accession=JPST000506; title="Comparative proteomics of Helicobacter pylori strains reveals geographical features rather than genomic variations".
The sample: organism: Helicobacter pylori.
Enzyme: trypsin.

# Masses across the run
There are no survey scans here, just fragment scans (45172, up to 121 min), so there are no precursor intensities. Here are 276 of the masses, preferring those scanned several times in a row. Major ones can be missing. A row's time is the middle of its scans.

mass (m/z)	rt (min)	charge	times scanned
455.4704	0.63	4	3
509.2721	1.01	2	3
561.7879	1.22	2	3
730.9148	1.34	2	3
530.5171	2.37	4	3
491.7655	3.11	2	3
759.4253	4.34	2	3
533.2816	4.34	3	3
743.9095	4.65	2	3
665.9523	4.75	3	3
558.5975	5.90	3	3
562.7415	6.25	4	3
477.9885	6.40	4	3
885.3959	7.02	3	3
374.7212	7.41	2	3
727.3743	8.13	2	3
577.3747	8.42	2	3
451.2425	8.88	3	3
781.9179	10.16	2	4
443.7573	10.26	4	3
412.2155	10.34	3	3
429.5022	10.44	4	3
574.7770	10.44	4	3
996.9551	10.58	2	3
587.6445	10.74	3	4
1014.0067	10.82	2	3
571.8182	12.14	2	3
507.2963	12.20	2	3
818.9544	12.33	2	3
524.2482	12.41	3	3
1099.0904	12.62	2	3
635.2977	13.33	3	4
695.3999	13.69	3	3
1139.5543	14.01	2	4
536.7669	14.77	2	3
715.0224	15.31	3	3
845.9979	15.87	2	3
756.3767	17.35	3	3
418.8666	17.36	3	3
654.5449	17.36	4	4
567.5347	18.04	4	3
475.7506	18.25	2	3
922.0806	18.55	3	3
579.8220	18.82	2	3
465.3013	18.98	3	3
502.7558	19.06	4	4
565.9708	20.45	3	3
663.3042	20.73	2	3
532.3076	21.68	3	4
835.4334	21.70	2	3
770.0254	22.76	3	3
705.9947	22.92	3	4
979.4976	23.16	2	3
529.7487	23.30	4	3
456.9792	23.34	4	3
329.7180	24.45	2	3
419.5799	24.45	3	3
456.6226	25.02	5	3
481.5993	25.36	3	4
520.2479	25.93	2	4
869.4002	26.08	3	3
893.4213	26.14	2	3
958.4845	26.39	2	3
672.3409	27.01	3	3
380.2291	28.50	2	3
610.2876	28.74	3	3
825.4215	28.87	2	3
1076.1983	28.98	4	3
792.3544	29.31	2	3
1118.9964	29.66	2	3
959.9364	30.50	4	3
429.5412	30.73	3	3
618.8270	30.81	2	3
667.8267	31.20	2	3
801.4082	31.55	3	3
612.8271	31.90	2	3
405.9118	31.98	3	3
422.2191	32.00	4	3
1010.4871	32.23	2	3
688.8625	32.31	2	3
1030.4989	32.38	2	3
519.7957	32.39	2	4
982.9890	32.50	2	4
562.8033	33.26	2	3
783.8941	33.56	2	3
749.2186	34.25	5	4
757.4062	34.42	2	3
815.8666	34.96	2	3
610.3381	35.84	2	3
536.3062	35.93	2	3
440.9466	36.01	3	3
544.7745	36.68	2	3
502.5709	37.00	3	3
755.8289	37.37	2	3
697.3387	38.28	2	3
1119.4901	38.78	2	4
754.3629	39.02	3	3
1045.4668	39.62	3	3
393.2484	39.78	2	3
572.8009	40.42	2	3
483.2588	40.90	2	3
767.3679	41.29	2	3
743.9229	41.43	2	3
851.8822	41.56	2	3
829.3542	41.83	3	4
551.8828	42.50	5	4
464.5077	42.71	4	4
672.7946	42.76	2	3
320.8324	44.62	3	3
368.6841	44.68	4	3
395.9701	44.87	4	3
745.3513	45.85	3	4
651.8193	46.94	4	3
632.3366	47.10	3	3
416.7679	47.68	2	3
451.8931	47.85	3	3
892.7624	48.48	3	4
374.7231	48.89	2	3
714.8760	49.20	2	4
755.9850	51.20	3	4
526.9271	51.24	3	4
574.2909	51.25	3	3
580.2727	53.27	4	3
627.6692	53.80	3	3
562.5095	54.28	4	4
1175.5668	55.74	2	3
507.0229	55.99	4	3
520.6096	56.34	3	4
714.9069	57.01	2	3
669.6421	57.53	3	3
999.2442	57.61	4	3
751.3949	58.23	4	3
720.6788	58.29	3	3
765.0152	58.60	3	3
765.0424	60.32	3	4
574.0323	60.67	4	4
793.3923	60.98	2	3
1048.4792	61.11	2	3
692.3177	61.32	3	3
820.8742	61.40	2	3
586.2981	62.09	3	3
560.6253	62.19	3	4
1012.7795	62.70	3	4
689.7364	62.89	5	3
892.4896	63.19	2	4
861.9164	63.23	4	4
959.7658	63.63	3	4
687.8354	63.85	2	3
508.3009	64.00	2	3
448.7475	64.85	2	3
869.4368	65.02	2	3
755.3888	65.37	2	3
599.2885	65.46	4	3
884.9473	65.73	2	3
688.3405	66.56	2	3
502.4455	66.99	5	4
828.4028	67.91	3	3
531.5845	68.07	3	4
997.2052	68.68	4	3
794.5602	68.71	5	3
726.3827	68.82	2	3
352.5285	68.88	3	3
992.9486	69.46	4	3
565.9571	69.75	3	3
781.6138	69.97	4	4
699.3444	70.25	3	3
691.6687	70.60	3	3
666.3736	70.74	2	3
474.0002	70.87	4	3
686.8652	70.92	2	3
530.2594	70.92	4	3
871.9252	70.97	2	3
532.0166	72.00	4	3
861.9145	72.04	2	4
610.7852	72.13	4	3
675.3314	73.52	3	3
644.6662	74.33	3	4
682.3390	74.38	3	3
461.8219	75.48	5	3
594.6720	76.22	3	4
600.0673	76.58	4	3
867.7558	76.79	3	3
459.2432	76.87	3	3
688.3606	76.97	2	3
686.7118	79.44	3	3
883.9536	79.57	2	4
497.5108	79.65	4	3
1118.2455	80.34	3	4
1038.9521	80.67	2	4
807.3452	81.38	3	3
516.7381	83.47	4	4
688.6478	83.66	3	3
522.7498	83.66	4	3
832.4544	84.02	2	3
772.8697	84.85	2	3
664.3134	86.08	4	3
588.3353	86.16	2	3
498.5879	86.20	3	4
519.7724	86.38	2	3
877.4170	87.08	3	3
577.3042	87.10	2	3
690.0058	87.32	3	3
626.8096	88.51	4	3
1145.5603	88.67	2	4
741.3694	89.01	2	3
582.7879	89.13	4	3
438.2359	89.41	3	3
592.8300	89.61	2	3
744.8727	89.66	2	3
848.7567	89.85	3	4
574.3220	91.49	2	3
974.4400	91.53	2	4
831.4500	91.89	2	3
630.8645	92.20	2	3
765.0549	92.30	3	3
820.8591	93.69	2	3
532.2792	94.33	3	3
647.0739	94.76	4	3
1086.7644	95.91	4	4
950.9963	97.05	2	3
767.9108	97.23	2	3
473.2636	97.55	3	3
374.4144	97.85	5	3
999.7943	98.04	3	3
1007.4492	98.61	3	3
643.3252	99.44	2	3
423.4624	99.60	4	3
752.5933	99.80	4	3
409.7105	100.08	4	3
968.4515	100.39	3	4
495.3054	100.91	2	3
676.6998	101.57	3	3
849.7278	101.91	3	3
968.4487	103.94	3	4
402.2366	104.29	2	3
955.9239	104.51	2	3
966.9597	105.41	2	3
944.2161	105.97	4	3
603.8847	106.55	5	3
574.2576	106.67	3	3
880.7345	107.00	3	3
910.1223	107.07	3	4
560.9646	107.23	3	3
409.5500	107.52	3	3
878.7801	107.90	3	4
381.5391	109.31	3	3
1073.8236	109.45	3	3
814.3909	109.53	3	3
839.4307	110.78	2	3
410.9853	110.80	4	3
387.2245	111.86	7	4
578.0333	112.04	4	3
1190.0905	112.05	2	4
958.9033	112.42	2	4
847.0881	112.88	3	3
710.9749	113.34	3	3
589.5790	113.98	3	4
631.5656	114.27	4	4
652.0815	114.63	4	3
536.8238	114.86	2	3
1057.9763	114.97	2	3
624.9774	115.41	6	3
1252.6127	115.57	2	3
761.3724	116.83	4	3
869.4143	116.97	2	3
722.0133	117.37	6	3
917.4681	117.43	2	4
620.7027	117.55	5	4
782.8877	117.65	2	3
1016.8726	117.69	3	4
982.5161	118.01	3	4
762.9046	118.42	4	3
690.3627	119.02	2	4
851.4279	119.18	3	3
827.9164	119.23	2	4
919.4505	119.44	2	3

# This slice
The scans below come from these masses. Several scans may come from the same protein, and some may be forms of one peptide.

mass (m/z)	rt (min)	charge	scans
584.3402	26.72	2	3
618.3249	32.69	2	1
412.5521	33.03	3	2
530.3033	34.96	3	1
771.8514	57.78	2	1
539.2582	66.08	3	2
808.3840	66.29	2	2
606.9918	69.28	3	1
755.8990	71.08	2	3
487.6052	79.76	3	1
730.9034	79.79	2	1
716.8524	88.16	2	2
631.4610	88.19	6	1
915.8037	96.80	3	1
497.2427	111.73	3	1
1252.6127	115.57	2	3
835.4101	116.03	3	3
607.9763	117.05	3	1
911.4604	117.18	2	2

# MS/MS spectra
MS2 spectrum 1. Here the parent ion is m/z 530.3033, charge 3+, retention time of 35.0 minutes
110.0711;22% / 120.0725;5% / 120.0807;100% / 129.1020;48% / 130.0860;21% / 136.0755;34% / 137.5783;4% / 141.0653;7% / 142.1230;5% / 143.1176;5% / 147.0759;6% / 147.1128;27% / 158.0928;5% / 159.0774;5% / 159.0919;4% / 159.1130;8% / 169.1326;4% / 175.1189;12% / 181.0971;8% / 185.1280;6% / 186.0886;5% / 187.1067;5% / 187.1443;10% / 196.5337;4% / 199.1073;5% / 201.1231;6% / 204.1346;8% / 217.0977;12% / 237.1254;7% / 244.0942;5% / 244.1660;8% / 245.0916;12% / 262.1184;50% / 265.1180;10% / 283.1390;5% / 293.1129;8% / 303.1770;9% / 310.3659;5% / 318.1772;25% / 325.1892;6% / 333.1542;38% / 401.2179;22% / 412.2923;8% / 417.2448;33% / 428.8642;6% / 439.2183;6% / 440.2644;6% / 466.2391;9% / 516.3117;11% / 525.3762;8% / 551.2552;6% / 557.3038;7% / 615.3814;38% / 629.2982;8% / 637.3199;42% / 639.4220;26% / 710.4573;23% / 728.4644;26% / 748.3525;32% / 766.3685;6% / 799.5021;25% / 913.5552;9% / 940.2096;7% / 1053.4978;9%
Proposed sequence: KVLAINALEPTYEK
Confidence: 99%
From: a variant or close relative of Protein translocase subunit SecA (secA, O25475)
Marked peaks:
129.1020: y1-H2O
637.3199: y5
136.0755: immonium Y
748.3525: y6-H2O
147.1128: y1
639.4220: b6
710.4573: b7
130.0860: y1-NH3
516.3117: b10-H2O++
525.3762: b5
412.2923: b4
766.3685: y6
439.2183: y3

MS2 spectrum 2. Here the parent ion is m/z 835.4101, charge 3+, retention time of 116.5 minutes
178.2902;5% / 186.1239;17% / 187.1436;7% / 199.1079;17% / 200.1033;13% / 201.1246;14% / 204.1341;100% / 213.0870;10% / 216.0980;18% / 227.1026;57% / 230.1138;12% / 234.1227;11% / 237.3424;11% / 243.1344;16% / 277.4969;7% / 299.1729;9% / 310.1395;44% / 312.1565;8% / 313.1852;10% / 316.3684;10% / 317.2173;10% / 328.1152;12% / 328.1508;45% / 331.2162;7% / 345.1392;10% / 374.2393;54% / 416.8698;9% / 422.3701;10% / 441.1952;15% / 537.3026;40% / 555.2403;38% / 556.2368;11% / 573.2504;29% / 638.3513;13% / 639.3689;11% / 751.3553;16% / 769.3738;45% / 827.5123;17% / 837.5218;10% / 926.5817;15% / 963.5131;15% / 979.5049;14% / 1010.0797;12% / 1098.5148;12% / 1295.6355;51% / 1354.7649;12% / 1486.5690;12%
Proposed sequence: QTDIDPVPETLSDNNNLTYGIGK
Confidence: 99%
From: Chemotaxis protein CheW (cheW, O25152)
Marked peaks:
204.1341: y2
227.1026: internal-PE
374.2393: y4
1295.6355: y12
769.3738: b7
328.1508: internal-PET
310.1395: internal-PET-H2O
537.3026: y5
555.2403: b5-H2O
573.2504: b5
199.1079: internal-PE-CO
186.1239: y2-H2O
751.3553: b7-H2O
441.1952: b4-NH3
201.1246: internal-LS
638.3513: y6
230.1138: b2
328.1152: b3-NH3
213.0870: b2-NH3
317.2173: y3
345.1392: b3
312.1565: internal-DPV

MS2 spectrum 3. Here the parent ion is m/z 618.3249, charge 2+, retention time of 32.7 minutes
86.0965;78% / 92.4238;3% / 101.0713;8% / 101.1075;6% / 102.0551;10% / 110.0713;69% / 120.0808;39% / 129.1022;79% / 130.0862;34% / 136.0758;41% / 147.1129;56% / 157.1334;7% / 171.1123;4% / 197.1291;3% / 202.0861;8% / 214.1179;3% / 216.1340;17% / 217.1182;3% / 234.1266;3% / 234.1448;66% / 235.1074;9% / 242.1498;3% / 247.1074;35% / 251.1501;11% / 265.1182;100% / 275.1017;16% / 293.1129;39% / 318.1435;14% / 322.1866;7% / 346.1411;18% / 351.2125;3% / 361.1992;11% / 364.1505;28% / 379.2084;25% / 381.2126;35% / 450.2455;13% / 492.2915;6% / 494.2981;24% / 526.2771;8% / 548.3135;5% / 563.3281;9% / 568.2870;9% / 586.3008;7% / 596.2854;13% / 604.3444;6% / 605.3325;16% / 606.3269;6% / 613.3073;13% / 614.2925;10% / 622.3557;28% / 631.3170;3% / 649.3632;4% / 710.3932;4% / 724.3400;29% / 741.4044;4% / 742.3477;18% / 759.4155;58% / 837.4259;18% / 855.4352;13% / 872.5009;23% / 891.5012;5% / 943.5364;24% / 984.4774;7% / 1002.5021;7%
Proposed sequence: EYALHQIFSK
Confidence: 99%
From: a variant or close relative of Protein translocase subunit SecA (secA, O25475)
Marked peaks:
265.1182: a2
129.1022: y1-H2O
86.0965: immonium L/I
110.0713: immonium H
234.1448: y2
759.4155: y6
147.1129: y1
136.0758: immonium Y
120.0808: immonium F
293.1129: b2
381.2126: y3
130.0862: y1-NH3
724.3400: b6-H2O
364.1505: b3
622.3557: y5
379.2084: internal-LHQ
943.5364: y8
494.2981: y4
872.5009: y7
837.4259: b7-H2O
742.3477: b6
346.1411: b3-H2O
216.1340: y2-H2O
605.3325: y5-NH3
275.1017: b2-H2O
596.2854: b5-H2O
855.4352: b7
450.2455: internal-ALHQ
251.1501: internal-LH
614.2925: b5
102.0551: a1
235.1074: internal-YA
101.0713: immonium Q
526.2771: internal-HQIF
586.3008: a5
322.1866: internal-ALH
1002.5021: b8
101.1075: immonium K
492.2915: internal-LHQI
604.3444: y5-H2O
741.4044: y6-H2O
242.1498: internal-QI
217.1182: y2-NH3

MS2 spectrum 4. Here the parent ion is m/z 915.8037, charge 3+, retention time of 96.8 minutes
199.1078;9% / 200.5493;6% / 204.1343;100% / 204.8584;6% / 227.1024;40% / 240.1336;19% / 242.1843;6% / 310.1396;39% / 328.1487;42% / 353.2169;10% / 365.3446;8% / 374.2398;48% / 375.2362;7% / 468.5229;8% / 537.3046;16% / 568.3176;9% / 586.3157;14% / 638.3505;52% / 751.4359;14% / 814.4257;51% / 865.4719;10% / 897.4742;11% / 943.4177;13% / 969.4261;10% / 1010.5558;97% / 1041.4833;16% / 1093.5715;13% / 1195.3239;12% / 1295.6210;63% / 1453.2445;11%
Compared with scan 2, this peptide measures about 241.18 Da heavier. The peaks in common include scan 2's y2, y4, y5, y6 and y12. Shifted by that mass: that scan's b3 to 586.3157 (b5 here), b5 to 814.4257 (b7 here), b7 to 1010.5558 (b9 here).
Proposed sequence: IKQTDIDPVPETLSDNNNLTYGIGK
Confidence: 99%
From: Chemotaxis protein CheW (cheW, O25152)
Marked peaks:
204.1343: y2
1010.5558: b9
1295.6210: y12
638.3505: y6
814.4257: b7
374.2398: y4
328.1487: internal-PET
227.1024: internal-PE
310.1396: internal-PET-H2O
537.3046: y5
586.3157: b5
751.4359: y7
1093.5715: y10
353.2169: b3-NH3
865.4719: y8
568.3176: b5-H2O
199.1078: internal-PE-CO
242.1843: b2

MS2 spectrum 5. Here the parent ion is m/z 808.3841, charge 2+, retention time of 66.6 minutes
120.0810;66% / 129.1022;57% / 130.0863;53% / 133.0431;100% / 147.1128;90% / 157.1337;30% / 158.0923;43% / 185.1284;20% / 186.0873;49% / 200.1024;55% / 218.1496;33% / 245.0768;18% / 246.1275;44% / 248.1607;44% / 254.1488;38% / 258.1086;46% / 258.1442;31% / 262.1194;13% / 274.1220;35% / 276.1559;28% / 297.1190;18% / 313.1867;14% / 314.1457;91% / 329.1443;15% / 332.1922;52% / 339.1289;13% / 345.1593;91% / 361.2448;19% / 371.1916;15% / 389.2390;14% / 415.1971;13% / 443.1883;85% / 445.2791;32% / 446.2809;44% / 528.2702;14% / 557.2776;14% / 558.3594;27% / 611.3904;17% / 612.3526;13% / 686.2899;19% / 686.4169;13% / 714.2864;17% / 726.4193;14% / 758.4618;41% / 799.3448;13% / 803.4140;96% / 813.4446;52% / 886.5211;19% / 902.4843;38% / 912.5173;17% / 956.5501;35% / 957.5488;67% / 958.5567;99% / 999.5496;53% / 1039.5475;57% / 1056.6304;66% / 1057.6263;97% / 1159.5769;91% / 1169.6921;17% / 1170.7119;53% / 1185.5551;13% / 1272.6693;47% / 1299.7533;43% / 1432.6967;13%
Proposed sequence: EDFNAHVGLEDLEK
Confidence: 99%
From: a variant or close relative of Protein translocase subunit SecA (secA, O25475)
Marked peaks:
803.4140: y7
147.1128: y1
120.0810: immonium F
129.1022: y1-H2O
1039.5475: y9
130.0863: y1-NH3
902.4843: y8
258.1442: y2-H2O
276.1559: y2
686.2899: a6
245.0768: b2
714.2864: b6
389.2390: y3

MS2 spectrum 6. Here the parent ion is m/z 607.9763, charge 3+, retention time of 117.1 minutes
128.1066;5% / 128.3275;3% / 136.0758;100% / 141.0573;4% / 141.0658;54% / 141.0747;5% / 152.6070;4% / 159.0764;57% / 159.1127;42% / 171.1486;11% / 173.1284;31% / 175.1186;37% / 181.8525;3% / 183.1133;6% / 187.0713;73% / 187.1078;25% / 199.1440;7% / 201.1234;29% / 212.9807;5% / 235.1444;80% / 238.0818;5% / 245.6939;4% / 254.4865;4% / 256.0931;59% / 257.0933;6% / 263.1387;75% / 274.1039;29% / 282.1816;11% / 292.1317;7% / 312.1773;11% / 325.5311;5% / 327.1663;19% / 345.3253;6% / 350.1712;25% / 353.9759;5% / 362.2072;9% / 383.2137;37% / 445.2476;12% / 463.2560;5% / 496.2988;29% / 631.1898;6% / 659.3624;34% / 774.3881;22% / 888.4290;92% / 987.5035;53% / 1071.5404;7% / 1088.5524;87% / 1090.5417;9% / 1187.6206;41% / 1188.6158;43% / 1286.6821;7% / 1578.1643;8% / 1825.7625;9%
Proposed sequence: GESVYVVTVNDYLAHR
Confidence: 99%
From: Protein translocase subunit SecA (secA, O25475)
Marked peaks:
136.0758: immonium Y
888.4290: y7
1088.5524: y9
235.1444: internal-VY-CO
263.1387: internal-VY
187.0713: b2
256.0931: b3-H2O
159.0764: a2
987.5035: y8
1188.6158: y10 isotope
159.1127: internal-SV-CO
1187.6206: y10
175.1186: y1
383.2137: y3
659.3624: y5
173.1284: internal-VT-CO
496.2988: y4
274.1039: b3
201.1234: internal-VT
350.1712: internal-SVY
187.1078: internal-SV
774.3881: y6
171.1486: internal-VV-CO
312.1773: y2
362.2072: internal-VYV
1286.6821: y11
199.1440: internal-VV
183.1133: internal-VT-H2O
463.2560: internal-YVVT

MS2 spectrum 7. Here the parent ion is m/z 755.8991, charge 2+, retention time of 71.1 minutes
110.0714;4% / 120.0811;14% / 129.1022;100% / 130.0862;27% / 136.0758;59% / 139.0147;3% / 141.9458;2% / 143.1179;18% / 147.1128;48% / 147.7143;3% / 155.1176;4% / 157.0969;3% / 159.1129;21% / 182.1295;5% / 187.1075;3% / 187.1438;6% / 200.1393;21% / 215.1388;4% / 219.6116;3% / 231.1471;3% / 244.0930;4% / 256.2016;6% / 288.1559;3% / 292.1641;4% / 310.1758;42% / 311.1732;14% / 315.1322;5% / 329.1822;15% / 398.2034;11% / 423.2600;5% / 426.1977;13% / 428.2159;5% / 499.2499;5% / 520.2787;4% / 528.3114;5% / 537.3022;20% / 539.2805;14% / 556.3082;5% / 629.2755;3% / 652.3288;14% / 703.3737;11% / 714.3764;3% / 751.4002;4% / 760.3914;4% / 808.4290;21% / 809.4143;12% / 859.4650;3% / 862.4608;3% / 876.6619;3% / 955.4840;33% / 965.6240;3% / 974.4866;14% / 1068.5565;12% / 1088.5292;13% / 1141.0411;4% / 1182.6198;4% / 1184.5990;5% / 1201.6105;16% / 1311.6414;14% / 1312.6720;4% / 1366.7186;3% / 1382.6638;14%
Proposed sequence: KAENLFGVDNLYK
Confidence: 99%
From: Protein translocase subunit SecA (secA, O25475)
Marked peaks:
129.1022: y1-H2O
136.0758: immonium Y
147.1128: y1
310.1758: y2
955.4840: y8
130.0862: y1-NH3
200.1393: b2
808.4290: y7
537.3022: y4
1201.6105: b11
329.1822: b3
974.4866: b9
1311.6414: y11
120.0811: immonium F
652.3288: y5
311.1732: b3-H2O
539.2805: b5-NH3
426.1977: b4-NH3
1088.5292: b10
1068.5565: y9
703.3737: b6
428.2159: internal-AENL
315.1322: internal-AEN
528.3114: a5
1184.5990: b11-NH3
556.3082: b5
182.1295: b2-H2O
423.2600: y3
1182.6198: y10
760.3914: b7
244.0930: internal-EN
751.4002: y6
520.2787: y4-NH3
292.1641: y2-H2O
157.0969: internal-GV
859.4650: b8

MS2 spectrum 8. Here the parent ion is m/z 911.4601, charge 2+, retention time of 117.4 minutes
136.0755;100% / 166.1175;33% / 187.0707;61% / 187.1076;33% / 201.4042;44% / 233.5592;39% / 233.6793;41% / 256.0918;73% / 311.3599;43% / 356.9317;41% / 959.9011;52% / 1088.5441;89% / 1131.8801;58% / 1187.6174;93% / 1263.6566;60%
The same neutral mass as scan 6, in a different charge state and at about the same time. The peaks in common include scan 6's b2, y9 and y10.
Proposed sequence: GESVYVVTVNDYLAHR
Confidence: 60%
Other contenders: other (confidence 40%)
From: Protein translocase subunit SecA (secA, O25475), if the peptide is right
Marked peaks:
136.0755: immonium Y
1187.6174: y10
1088.5441: y9
256.0918: b3-H2O
187.0707: b2
187.1076: internal-SV

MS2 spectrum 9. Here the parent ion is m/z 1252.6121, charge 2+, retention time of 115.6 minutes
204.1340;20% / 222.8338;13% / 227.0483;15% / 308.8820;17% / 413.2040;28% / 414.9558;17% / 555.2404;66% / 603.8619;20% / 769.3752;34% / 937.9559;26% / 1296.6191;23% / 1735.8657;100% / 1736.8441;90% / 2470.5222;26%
Proposed sequence: QTDIDPVPETLSDNNNLTYGIGK
Confidence: 60%
Other contenders: other (confidence 40%)
From: Chemotaxis protein CheW (cheW, O25152), if the peptide is right
Marked peaks:
1735.8657: y16
555.2404: b5-H2O
769.3752: b7
1296.6191: b12
204.1340: y2

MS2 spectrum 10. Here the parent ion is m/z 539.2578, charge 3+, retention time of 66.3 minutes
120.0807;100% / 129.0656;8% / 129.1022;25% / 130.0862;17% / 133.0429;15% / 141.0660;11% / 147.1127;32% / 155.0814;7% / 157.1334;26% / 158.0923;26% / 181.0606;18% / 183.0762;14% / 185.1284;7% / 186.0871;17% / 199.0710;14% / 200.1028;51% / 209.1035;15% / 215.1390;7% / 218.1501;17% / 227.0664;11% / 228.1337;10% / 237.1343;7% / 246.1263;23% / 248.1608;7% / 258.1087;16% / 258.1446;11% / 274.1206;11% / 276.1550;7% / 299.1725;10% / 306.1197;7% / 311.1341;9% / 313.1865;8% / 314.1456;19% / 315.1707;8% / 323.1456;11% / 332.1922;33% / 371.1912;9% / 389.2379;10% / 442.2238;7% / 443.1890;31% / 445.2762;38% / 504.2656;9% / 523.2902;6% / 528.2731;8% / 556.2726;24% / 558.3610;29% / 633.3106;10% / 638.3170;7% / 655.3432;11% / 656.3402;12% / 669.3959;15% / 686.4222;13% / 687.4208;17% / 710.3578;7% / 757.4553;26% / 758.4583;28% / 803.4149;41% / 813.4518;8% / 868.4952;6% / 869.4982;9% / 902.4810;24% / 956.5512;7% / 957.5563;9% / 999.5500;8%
The same neutral mass as scan 5, in a different charge state and at about the same time. Shared peaks include scan 5's y1, y2, y3, y7 and y8.
Proposed sequence: EDFNAHVGLEDLEK
Confidence: 99%
From: a variant or close relative of Protein translocase subunit SecA (secA, O25475)
Marked peaks:
120.0807: immonium F
803.4149: y7
147.1127: y1
129.1022: y1-H2O
902.4810: y8
130.0862: y1-NH3
258.1446: y2-H2O
323.1456: internal-NAH
227.0664: b2-H2O
633.3106: y5
389.2379: y3
504.2656: y4
276.1550: y2

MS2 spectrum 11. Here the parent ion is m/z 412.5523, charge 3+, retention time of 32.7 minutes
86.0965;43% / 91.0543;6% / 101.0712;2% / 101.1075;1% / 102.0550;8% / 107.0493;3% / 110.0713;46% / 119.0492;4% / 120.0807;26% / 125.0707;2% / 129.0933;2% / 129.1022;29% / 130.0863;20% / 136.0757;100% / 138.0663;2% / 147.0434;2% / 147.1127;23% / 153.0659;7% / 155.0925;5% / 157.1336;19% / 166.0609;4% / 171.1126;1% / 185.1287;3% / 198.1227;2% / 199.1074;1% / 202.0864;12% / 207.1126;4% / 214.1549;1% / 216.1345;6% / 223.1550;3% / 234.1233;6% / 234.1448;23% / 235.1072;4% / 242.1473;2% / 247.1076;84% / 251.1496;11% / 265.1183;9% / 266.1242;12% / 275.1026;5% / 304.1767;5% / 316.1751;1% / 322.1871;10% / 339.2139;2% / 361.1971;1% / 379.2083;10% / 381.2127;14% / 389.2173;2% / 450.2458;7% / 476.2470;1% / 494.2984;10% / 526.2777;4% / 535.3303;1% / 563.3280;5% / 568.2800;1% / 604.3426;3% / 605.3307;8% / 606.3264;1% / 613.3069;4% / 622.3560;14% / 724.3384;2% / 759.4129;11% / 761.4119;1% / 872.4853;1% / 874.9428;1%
The same neutral mass as scan 3, at another charge and at about the same time. Recurring here: that scan's y1, y2, y3, y4, y5 and y6.
Proposed sequence: EYALHQIFSK
Confidence: 99%
From: a variant or close relative of Protein translocase subunit SecA (secA, O25475)
Marked peaks:
136.0757: immonium Y
110.0713: immonium H
86.0965: immonium L/I
129.1022: y1-H2O
120.0807: immonium F
147.1127: y1
234.1448: y2
130.0863: y1-NH3
157.1336: internal-AL-CO
381.2127: y3
622.3560: y5
266.1242: internal-HQ
251.1496: internal-LH
759.4129: y6
379.2083: internal-LHQ
494.2984: y4
322.1871: internal-ALH
265.1183: a2
605.3307: y5-NH3
102.0550: a1
450.2458: internal-ALHQ
216.1345: y2-H2O
275.1026: b2-H2O
207.1126: internal-YA-CO
526.2777: internal-HQIF
235.1072: internal-YA
604.3426: y5-H2O
185.1287: internal-AL
223.1550: internal-LH-CO
101.0712: immonium Q
389.2173: internal-QIF
724.3384: b6-H2O
101.1075: immonium K
476.2470: internal-QIFS

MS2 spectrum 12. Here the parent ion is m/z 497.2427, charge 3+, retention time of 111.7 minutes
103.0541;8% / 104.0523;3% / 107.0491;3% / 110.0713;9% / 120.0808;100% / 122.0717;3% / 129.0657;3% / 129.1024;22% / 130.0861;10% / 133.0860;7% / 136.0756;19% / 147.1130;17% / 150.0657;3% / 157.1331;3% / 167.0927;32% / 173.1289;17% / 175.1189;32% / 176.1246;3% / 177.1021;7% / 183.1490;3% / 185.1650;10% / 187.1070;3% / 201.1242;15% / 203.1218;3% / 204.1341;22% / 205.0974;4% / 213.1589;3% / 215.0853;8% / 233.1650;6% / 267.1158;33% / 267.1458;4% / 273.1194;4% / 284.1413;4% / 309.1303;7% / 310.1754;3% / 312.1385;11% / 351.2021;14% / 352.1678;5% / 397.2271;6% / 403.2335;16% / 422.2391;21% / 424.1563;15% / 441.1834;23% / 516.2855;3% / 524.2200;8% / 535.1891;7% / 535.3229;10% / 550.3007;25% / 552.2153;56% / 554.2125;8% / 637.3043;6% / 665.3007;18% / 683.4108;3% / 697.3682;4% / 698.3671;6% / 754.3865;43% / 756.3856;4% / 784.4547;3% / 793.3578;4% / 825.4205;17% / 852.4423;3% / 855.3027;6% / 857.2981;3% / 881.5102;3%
Proposed sequence: [Carbamidomethyl]-HNDQIAGFFIDR
Confidence: 60%
Other contenders: H[Carbamidomethyl]NDQIAGFFIDR (confidence 10%); other (confidence 30%)
From: Chemotaxis protein CheW (cheW, O25152), if the peptide is right
Marked peaks, assuming the first:
120.0808: immonium F
552.2153: b4
754.3865: y6
175.1189: y1
167.0927: a1
550.3007: y4
665.3007: b5
825.4205: y7
403.2335: y3
424.1563: b3
110.0713: immonium H
524.2200: a4
177.1021: internal-GF-CO
535.1891: b4-NH3
309.1303: b2
637.3043: a5
352.1678: internal-GFF
697.3682: y5
205.0974: internal-GF
273.1194: y2-NH3
793.3578: b7
176.1246: y1 isotope
129.0657: internal-AG

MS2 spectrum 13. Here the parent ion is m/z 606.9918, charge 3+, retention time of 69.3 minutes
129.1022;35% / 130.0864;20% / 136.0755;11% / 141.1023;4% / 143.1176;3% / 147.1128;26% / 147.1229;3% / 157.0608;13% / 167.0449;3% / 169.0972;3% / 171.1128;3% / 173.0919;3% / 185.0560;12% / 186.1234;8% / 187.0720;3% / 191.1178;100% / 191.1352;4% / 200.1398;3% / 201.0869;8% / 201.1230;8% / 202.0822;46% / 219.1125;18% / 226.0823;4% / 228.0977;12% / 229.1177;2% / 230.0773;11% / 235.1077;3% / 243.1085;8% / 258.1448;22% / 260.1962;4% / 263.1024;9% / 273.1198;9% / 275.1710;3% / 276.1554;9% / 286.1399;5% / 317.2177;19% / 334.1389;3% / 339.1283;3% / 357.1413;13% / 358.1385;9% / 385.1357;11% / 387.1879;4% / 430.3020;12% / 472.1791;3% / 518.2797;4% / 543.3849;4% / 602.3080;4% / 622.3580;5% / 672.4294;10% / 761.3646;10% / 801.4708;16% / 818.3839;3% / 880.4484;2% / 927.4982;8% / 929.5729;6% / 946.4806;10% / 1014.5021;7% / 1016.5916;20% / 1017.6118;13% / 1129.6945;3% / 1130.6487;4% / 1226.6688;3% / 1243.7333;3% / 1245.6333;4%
Proposed sequence: AFDNQNLSKEELLGLK
Confidence: 99%
From: a variant or close relative of Protein translocase subunit SecA (secA, O25475)
Marked peaks:
191.1178: a2
202.0822: internal-DN-CO
129.1022: y1-H2O
147.1128: y1
258.1448: internal-KE
1016.5916: y9
130.0864: y1-NH3
317.2177: y3
219.1125: b2
801.4708: y7
430.3020: y4
230.0773: internal-DN
672.4294: y6
263.1024: internal-FD
201.1230: internal-LS
243.1085: internal-NQ
929.5729: y8
543.3849: y5
387.1879: internal-KEE
260.1962: y2
1243.7333: y11
143.1176: internal-LG-CO
334.1389: b3
171.1128: internal-LG
235.1077: internal-FD-CO
472.1791: internal-DNQN

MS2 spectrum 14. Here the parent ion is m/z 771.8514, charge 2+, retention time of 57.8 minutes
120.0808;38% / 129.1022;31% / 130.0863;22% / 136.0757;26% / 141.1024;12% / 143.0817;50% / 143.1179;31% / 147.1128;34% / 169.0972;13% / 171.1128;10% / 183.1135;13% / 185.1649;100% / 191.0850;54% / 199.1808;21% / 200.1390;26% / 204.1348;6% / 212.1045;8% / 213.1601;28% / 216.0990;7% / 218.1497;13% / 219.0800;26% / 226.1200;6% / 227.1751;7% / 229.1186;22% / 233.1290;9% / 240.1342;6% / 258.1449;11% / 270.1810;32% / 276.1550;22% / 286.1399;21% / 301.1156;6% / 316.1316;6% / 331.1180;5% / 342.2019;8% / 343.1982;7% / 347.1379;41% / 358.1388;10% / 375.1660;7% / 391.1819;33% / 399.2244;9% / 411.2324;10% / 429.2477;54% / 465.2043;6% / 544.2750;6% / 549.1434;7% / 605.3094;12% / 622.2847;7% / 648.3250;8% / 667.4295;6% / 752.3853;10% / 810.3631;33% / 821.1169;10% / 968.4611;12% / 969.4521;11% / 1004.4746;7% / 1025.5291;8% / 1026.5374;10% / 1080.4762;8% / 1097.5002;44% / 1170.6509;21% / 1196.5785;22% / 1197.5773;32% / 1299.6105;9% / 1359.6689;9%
Proposed sequence: SMQVETDFTIDEK
Confidence: 99%
From: a variant or close relative of Protein translocase subunit SecA (secA, O25475)
Marked peaks:
191.0850: a2
1097.5002: y9
347.1379: b3
120.0808: immonium F
147.1128: y1
391.1819: y3
1197.5773: y10 isotope
129.1022: y1-H2O
219.0800: b2
1196.5785: y10
130.0863: y1-NH3
276.1550: y2
968.4611: y8
605.3094: y5
258.1449: y2-H2O
752.3853: y6
1080.4762: y9-NH3

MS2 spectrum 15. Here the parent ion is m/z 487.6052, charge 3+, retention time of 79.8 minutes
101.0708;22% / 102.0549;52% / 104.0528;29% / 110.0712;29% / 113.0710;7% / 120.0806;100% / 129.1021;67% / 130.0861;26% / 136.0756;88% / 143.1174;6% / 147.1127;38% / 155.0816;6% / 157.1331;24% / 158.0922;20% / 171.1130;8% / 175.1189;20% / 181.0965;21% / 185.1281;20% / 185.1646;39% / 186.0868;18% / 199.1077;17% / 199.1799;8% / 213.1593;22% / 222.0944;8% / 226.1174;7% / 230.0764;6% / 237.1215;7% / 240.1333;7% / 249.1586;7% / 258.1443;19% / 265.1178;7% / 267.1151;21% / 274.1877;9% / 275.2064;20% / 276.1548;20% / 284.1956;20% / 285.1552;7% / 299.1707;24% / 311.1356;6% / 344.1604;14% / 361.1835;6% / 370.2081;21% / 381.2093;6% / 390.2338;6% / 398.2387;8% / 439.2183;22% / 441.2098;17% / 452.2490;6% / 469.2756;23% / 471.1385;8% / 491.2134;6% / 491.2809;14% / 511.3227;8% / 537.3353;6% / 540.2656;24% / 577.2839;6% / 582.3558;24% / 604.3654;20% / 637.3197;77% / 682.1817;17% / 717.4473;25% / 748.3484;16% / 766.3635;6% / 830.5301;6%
Against scan 1, the neutral mass is about 128.09 Da lighter. Shared peaks include scan 1's y1, y3, y5 and y6. Moved by the same mass: scan 1's b4 to 284.1956 (b3 here), b6 to 511.3227 (b5 here), b7 to 582.3558 (b6 here).
Proposed sequence: VLAINALEPTYEK
Confidence: 99%
From: a variant or close relative of Protein translocase subunit SecA (secA, O25475)
Marked peaks:
136.0756: immonium Y
637.3197: y5
129.1021: y1-H2O
102.0549: immonium E
185.1646: a2
147.1127: y1
130.0861: y1-NH3
540.2656: y4
582.3558: b6
299.1707: internal-AIN
213.1593: b2
439.2183: y3
370.2081: internal-AINA
284.1956: b3
276.1548: y2
258.1443: y2-H2O
748.3484: y6-H2O
511.3227: b5
766.3635: y6
491.2134: internal-EPTY

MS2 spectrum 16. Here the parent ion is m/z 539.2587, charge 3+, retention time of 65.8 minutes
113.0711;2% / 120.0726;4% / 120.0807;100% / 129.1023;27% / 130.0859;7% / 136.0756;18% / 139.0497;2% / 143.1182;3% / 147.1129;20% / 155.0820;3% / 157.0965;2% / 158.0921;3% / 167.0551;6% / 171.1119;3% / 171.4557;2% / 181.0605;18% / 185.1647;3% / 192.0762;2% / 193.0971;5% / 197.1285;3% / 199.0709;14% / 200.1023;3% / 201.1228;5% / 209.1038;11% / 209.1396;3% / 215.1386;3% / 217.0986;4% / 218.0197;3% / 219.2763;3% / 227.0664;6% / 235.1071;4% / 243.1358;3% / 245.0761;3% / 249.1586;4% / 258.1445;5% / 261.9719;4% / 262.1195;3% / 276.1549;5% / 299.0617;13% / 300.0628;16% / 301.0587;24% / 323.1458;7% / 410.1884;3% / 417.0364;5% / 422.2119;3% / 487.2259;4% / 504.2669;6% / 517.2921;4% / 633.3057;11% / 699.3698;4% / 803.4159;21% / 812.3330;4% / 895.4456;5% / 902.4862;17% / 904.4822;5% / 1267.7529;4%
Same neutral mass as scan 5, at another charge. The peaks in common include that scan's b2, y1, y2, y7 and y8.
Proposed sequence: EDFNAHVGLEDLEK
Confidence: 99%
From: a variant or close relative of Protein translocase subunit SecA (secA, O25475)
Marked peaks:
120.0807: immonium F
129.1023: y1-H2O
803.4159: y7
147.1129: y1
902.4862: y8
209.1038: internal-AH
633.3057: y5
130.0859: y1-NH3
323.1458: internal-NAH
504.2669: y4
227.0664: b2-H2O
258.1445: y2-H2O
276.1549: y2
262.1195: internal-FN
245.0761: b2
215.1386: internal-LE-CO
171.1119: internal-GL
422.2119: internal-NAHV
243.1358: internal-LE
143.1182: internal-GL-CO
157.0965: internal-VG

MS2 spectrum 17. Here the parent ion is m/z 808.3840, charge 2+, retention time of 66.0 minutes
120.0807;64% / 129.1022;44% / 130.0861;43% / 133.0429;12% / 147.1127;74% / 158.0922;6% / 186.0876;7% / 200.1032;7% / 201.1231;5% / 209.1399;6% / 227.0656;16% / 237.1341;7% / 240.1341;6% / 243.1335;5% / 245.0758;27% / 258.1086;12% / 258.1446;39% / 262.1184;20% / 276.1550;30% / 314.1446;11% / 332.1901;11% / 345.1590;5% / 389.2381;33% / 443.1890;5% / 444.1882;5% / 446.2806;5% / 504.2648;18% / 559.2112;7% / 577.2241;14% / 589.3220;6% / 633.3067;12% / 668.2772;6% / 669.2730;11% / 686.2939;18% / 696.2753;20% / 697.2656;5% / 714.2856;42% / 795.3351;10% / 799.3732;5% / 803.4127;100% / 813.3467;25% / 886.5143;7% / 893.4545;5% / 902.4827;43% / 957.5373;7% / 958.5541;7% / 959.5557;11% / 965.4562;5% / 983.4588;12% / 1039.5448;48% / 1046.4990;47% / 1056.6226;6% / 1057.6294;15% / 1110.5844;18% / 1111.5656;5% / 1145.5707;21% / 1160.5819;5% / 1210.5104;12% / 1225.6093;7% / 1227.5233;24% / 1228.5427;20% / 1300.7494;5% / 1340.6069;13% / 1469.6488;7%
Same precursor as scan 5. Shared peaks include scan 5's b2, b6, y1, y2, y3, y7, y8 and y9.
Proposed sequence: EDFNAHVGLEDLEK
Confidence: 99%
From: a variant or close relative of Protein translocase subunit SecA (secA, O25475)
Marked peaks:
803.4127: y7
147.1127: y1
120.0807: immonium F
1039.5448: y9
129.1022: y1-H2O
902.4827: y8
130.0861: y1-NH3
714.2856: b6
258.1446: y2-H2O
389.2381: y3
276.1550: y2
245.0758: b2
813.3467: b7
1227.5233: b11
696.2753: b6-H2O
262.1184: internal-FN
504.2648: y4
1110.5844: y10
227.0656: b2-H2O
577.2241: b5
1340.6069: b12
633.3067: y5
983.4588: b9
795.3351: b7-H2O
186.0876: internal-NA
1469.6488: b13
237.1341: internal-HV
559.2112: b5-H2O
158.0922: internal-NA-CO
209.1399: internal-HV-CO
799.3732: precursor-H2O++
243.1335: internal-LE

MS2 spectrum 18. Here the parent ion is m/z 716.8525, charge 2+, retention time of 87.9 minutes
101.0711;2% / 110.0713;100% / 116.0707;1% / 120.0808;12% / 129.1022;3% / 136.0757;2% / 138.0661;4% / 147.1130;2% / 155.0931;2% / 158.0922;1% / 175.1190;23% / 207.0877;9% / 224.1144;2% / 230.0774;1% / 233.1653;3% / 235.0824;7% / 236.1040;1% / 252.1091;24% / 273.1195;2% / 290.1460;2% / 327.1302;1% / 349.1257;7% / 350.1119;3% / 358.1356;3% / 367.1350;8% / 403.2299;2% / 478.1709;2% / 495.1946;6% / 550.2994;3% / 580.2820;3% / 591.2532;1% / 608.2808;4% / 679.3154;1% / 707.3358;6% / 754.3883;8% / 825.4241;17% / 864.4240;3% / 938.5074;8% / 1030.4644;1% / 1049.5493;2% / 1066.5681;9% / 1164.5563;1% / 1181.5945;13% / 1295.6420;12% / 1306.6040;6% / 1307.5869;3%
Proposed sequence: HNDQIAGFFIDR
Confidence: 99%
From: Chemotaxis protein CheW (cheW, O25152)
Marked peaks:
110.0713: immonium H
252.1091: b2
175.1190: y1
825.4241: y7
1181.5945: y10
1295.6420: y11
120.0808: immonium F
1066.5681: y9
754.3883: y6
938.5074: y8
367.1350: b3
349.1257: b3-H2O
235.0824: b2-NH3
495.1946: b4
608.2808: b5
580.2820: a5
358.1356: internal-NDQ
550.2994: y4
350.1119: b3-NH3
101.0711: immonium Q
478.1709: b4-NH3
1049.5493: y9-NH3
224.1144: a2
403.2299: y3
273.1195: y2-NH3
290.1460: y2
591.2532: b5-NH3
679.3154: b6
158.0922: y1-NH3
230.0774: internal-ND
1030.4644: b9

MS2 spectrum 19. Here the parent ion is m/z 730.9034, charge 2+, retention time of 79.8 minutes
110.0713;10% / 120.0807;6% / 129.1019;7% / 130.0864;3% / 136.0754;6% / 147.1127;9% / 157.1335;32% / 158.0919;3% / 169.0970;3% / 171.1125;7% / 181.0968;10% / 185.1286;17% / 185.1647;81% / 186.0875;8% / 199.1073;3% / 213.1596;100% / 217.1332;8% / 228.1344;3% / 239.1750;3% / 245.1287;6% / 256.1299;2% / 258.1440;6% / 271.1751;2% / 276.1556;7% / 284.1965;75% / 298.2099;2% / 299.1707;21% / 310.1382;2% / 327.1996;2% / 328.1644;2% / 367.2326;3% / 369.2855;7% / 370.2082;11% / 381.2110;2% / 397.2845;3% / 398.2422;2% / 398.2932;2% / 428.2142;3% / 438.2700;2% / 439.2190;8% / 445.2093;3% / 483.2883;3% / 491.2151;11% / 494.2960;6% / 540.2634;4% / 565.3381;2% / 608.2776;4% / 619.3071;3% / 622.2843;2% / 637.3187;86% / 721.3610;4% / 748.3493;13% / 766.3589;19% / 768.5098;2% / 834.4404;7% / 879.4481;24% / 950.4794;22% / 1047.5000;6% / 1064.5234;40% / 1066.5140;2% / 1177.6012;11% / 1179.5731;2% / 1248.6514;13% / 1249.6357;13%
The same neutral mass as scan 15, at another charge and at about the same time. Shared peaks include that scan's b2, b3, y1, y2, y3, y4, y5 and y6.
Proposed sequence: VLAINALEPTYEK
Confidence: 99%
From: a variant or close relative of Protein translocase subunit SecA (secA, O25475)
Marked peaks:
213.1596: b2
637.3187: y5
185.1647: a2
284.1965: b3
1064.5234: y9
157.1335: internal-LA-CO
879.4481: y7
950.4794: y8
299.1707: internal-AIN
766.3589: y6
185.1286: internal-LA
748.3493: y6-H2O
1248.6514: y11
491.2151: internal-EPTY
370.2082: internal-AINA
1177.6012: y10
181.0968: internal-PT-H2O
147.1127: y1
186.0875: internal-NA
439.2190: y3
276.1556: y2
129.1019: y1-H2O
171.1125: internal-PT-CO
369.2855: a4
1047.5000: y9-NH3
258.1440: y2-H2O
136.0754: immonium Y
494.2960: b5-NH3
540.2634: y4
158.0919: internal-NA-CO
228.1344: internal-IN
199.1073: internal-PT
130.0864: y1-NH3
428.2142: internal-NALE
397.2845: b4
619.3071: y5-H2O
298.2099: internal-LAI
565.3381: b6-NH3

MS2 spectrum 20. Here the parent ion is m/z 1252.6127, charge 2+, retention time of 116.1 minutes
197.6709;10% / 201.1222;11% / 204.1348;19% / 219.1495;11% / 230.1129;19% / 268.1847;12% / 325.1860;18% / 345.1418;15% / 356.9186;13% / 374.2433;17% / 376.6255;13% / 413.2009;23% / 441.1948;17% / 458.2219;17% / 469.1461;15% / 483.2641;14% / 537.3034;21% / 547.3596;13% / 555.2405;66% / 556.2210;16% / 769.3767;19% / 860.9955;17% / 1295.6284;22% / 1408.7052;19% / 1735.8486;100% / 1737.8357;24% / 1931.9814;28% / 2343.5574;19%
The same neutral mass as scan 2, in a different charge state and at about the same time. Shared peaks include that scan's b2, b3, b7, y2, y4, y5 and y12.
Proposed sequence: QTDIDPVPETLSDNNNLTYGIGK
Confidence: 90%
From: Chemotaxis protein CheW (cheW, O25152)
Marked peaks:
1735.8486: y16
555.2405: b5-H2O
1931.9814: y18
1295.6284: y12
537.3034: y5
204.1348: y2
1408.7052: y13
230.1129: b2
769.3767: b7
458.2219: b4
374.2433: y4
441.1948: b4-NH3
556.2210: b5-NH3
345.1418: b3
201.1222: internal-LS

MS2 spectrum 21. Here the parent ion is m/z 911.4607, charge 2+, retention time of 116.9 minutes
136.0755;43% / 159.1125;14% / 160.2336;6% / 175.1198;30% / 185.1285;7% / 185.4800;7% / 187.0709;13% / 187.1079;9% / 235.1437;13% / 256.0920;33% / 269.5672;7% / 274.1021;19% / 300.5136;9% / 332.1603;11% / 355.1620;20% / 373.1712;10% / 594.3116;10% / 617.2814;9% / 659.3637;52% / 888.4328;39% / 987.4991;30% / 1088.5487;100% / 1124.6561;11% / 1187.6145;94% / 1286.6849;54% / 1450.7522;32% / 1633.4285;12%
Same neutral mass as scan 6, at another charge and at about the same time. Shared peaks include that scan's b3, y1, y5, y7, y8, y9, y10 and y11.
Proposed sequence: GESVYVVTVNDYLAHR
Confidence: 99%
From: Protein translocase subunit SecA (secA, O25475)
Marked peaks:
1088.5487: y9
1187.6145: y10
1286.6849: y11
659.3637: y5
136.0755: immonium Y
888.4328: y7
256.0920: b3-H2O
175.1198: y1
987.4991: y8
355.1620: b4-H2O
274.1021: b3
159.1125: internal-SV-CO
187.0709: b2
594.3116: y10++
373.1712: b4
187.1079: internal-SV
185.1285: internal-LA

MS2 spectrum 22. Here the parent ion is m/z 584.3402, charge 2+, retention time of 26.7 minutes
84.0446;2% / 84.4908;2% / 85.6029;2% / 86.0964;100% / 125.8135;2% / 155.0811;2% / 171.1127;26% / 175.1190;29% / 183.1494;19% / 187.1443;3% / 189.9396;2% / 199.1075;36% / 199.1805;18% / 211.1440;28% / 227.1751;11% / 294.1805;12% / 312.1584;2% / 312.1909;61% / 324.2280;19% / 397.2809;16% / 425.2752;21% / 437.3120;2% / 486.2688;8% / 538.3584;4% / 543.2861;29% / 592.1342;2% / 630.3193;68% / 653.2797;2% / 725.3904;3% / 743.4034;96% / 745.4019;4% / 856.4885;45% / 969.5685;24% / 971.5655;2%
Proposed sequence: TPLIISGPVDR
Confidence: 99%
From: Protein translocase subunit SecA (secA, O25475)
Marked peaks:
86.0964: immonium L/I
743.4034: y7
630.3193: y6
312.1909: b3
856.4885: y8
199.1075: b2
175.1190: y1
543.2861: y5
211.1440: internal-PL
171.1127: a2
969.5685: y9
425.2752: b4
183.1494: internal-PL-CO
324.2280: internal-PLI
199.1805: internal-LI-CO
397.2809: a4
294.1805: b3-H2O
227.1751: internal-LI
486.2688: y4
538.3584: b5
725.3904: y7-H2O
155.0811: internal-GP
437.3120: internal-PLII

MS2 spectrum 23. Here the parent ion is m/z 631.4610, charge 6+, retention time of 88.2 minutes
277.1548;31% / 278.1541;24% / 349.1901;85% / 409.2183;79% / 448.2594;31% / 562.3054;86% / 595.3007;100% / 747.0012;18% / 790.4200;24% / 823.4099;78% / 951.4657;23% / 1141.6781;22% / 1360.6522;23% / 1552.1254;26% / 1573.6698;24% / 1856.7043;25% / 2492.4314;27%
Proposed sequence: YLENFSEEREHESVTYRHEEALDEDLNVAMK as its M+1 isotope
Confidence: 35%
Other contenders: YLDNFSEEREHESITYRHEEALDEDLNVAMK as its M+1 isotope (confidence 25%); other (confidence 40%)
Marked peaks, assuming the first:
562.3054: y5
349.1901: y3
277.1548: b2
448.2594: y4
278.1541: y2
790.4200: y7

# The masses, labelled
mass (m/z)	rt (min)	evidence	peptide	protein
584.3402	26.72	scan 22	TPLIISGPVDR	secA
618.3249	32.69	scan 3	EYALHQIFSK	a variant or close relative of secA
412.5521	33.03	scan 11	EYALHQIFSK	a variant or close relative of secA
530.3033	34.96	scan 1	KVLAINALEPTYEK	a variant or close relative of secA
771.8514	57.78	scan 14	SMQVETDFTIDEK	a variant or close relative of secA
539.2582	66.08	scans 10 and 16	EDFNAHVGLEDLEK	a variant or close relative of secA
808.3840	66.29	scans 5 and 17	EDFNAHVGLEDLEK	a variant or close relative of secA
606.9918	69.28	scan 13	AFDNQNLSKEELLGLK	a variant or close relative of secA
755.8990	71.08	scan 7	KAENLFGVDNLYK	secA
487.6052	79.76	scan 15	VLAINALEPTYEK	a variant or close relative of secA
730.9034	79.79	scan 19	VLAINALEPTYEK	a variant or close relative of secA
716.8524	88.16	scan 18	HNDQIAGFFIDR	cheW
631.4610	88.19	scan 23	YLENFSEEREHESVTYRHEEALDEDLNVAMK as its M+1 isotope (only a guess)	-
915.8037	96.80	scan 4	IKQTDIDPVPETLSDNNNLTYGIGK	cheW
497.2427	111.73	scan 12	[Carbamidomethyl]-HNDQIAGFFIDR (uncertain)	cheW, if the peptide is right
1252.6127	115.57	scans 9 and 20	QTDIDPVPETLSDNNNLTYGIGK	cheW
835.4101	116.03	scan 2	QTDIDPVPETLSDNNNLTYGIGK	cheW
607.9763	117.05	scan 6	GESVYVVTVNDYLAHR	secA
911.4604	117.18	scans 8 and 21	GESVYVVTVNDYLAHR	secA

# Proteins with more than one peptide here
- Scans 1, 3, 5, 6, 7, 10, 11, 13, 14, 15, 16, 17, 19, 21 and 22: 9 peptides of Protein translocase subunit SecA (secA, O25475) or of its close relatives. Scan 8 may belong here too.
- Scans 2, 4, 18 and 20: 3 peptides of Chemotaxis protein CheW (cheW, O25152). These scans cover residues 104-115 and 122-146 of its 165 residues. Scans 9 and 12 may belong here too.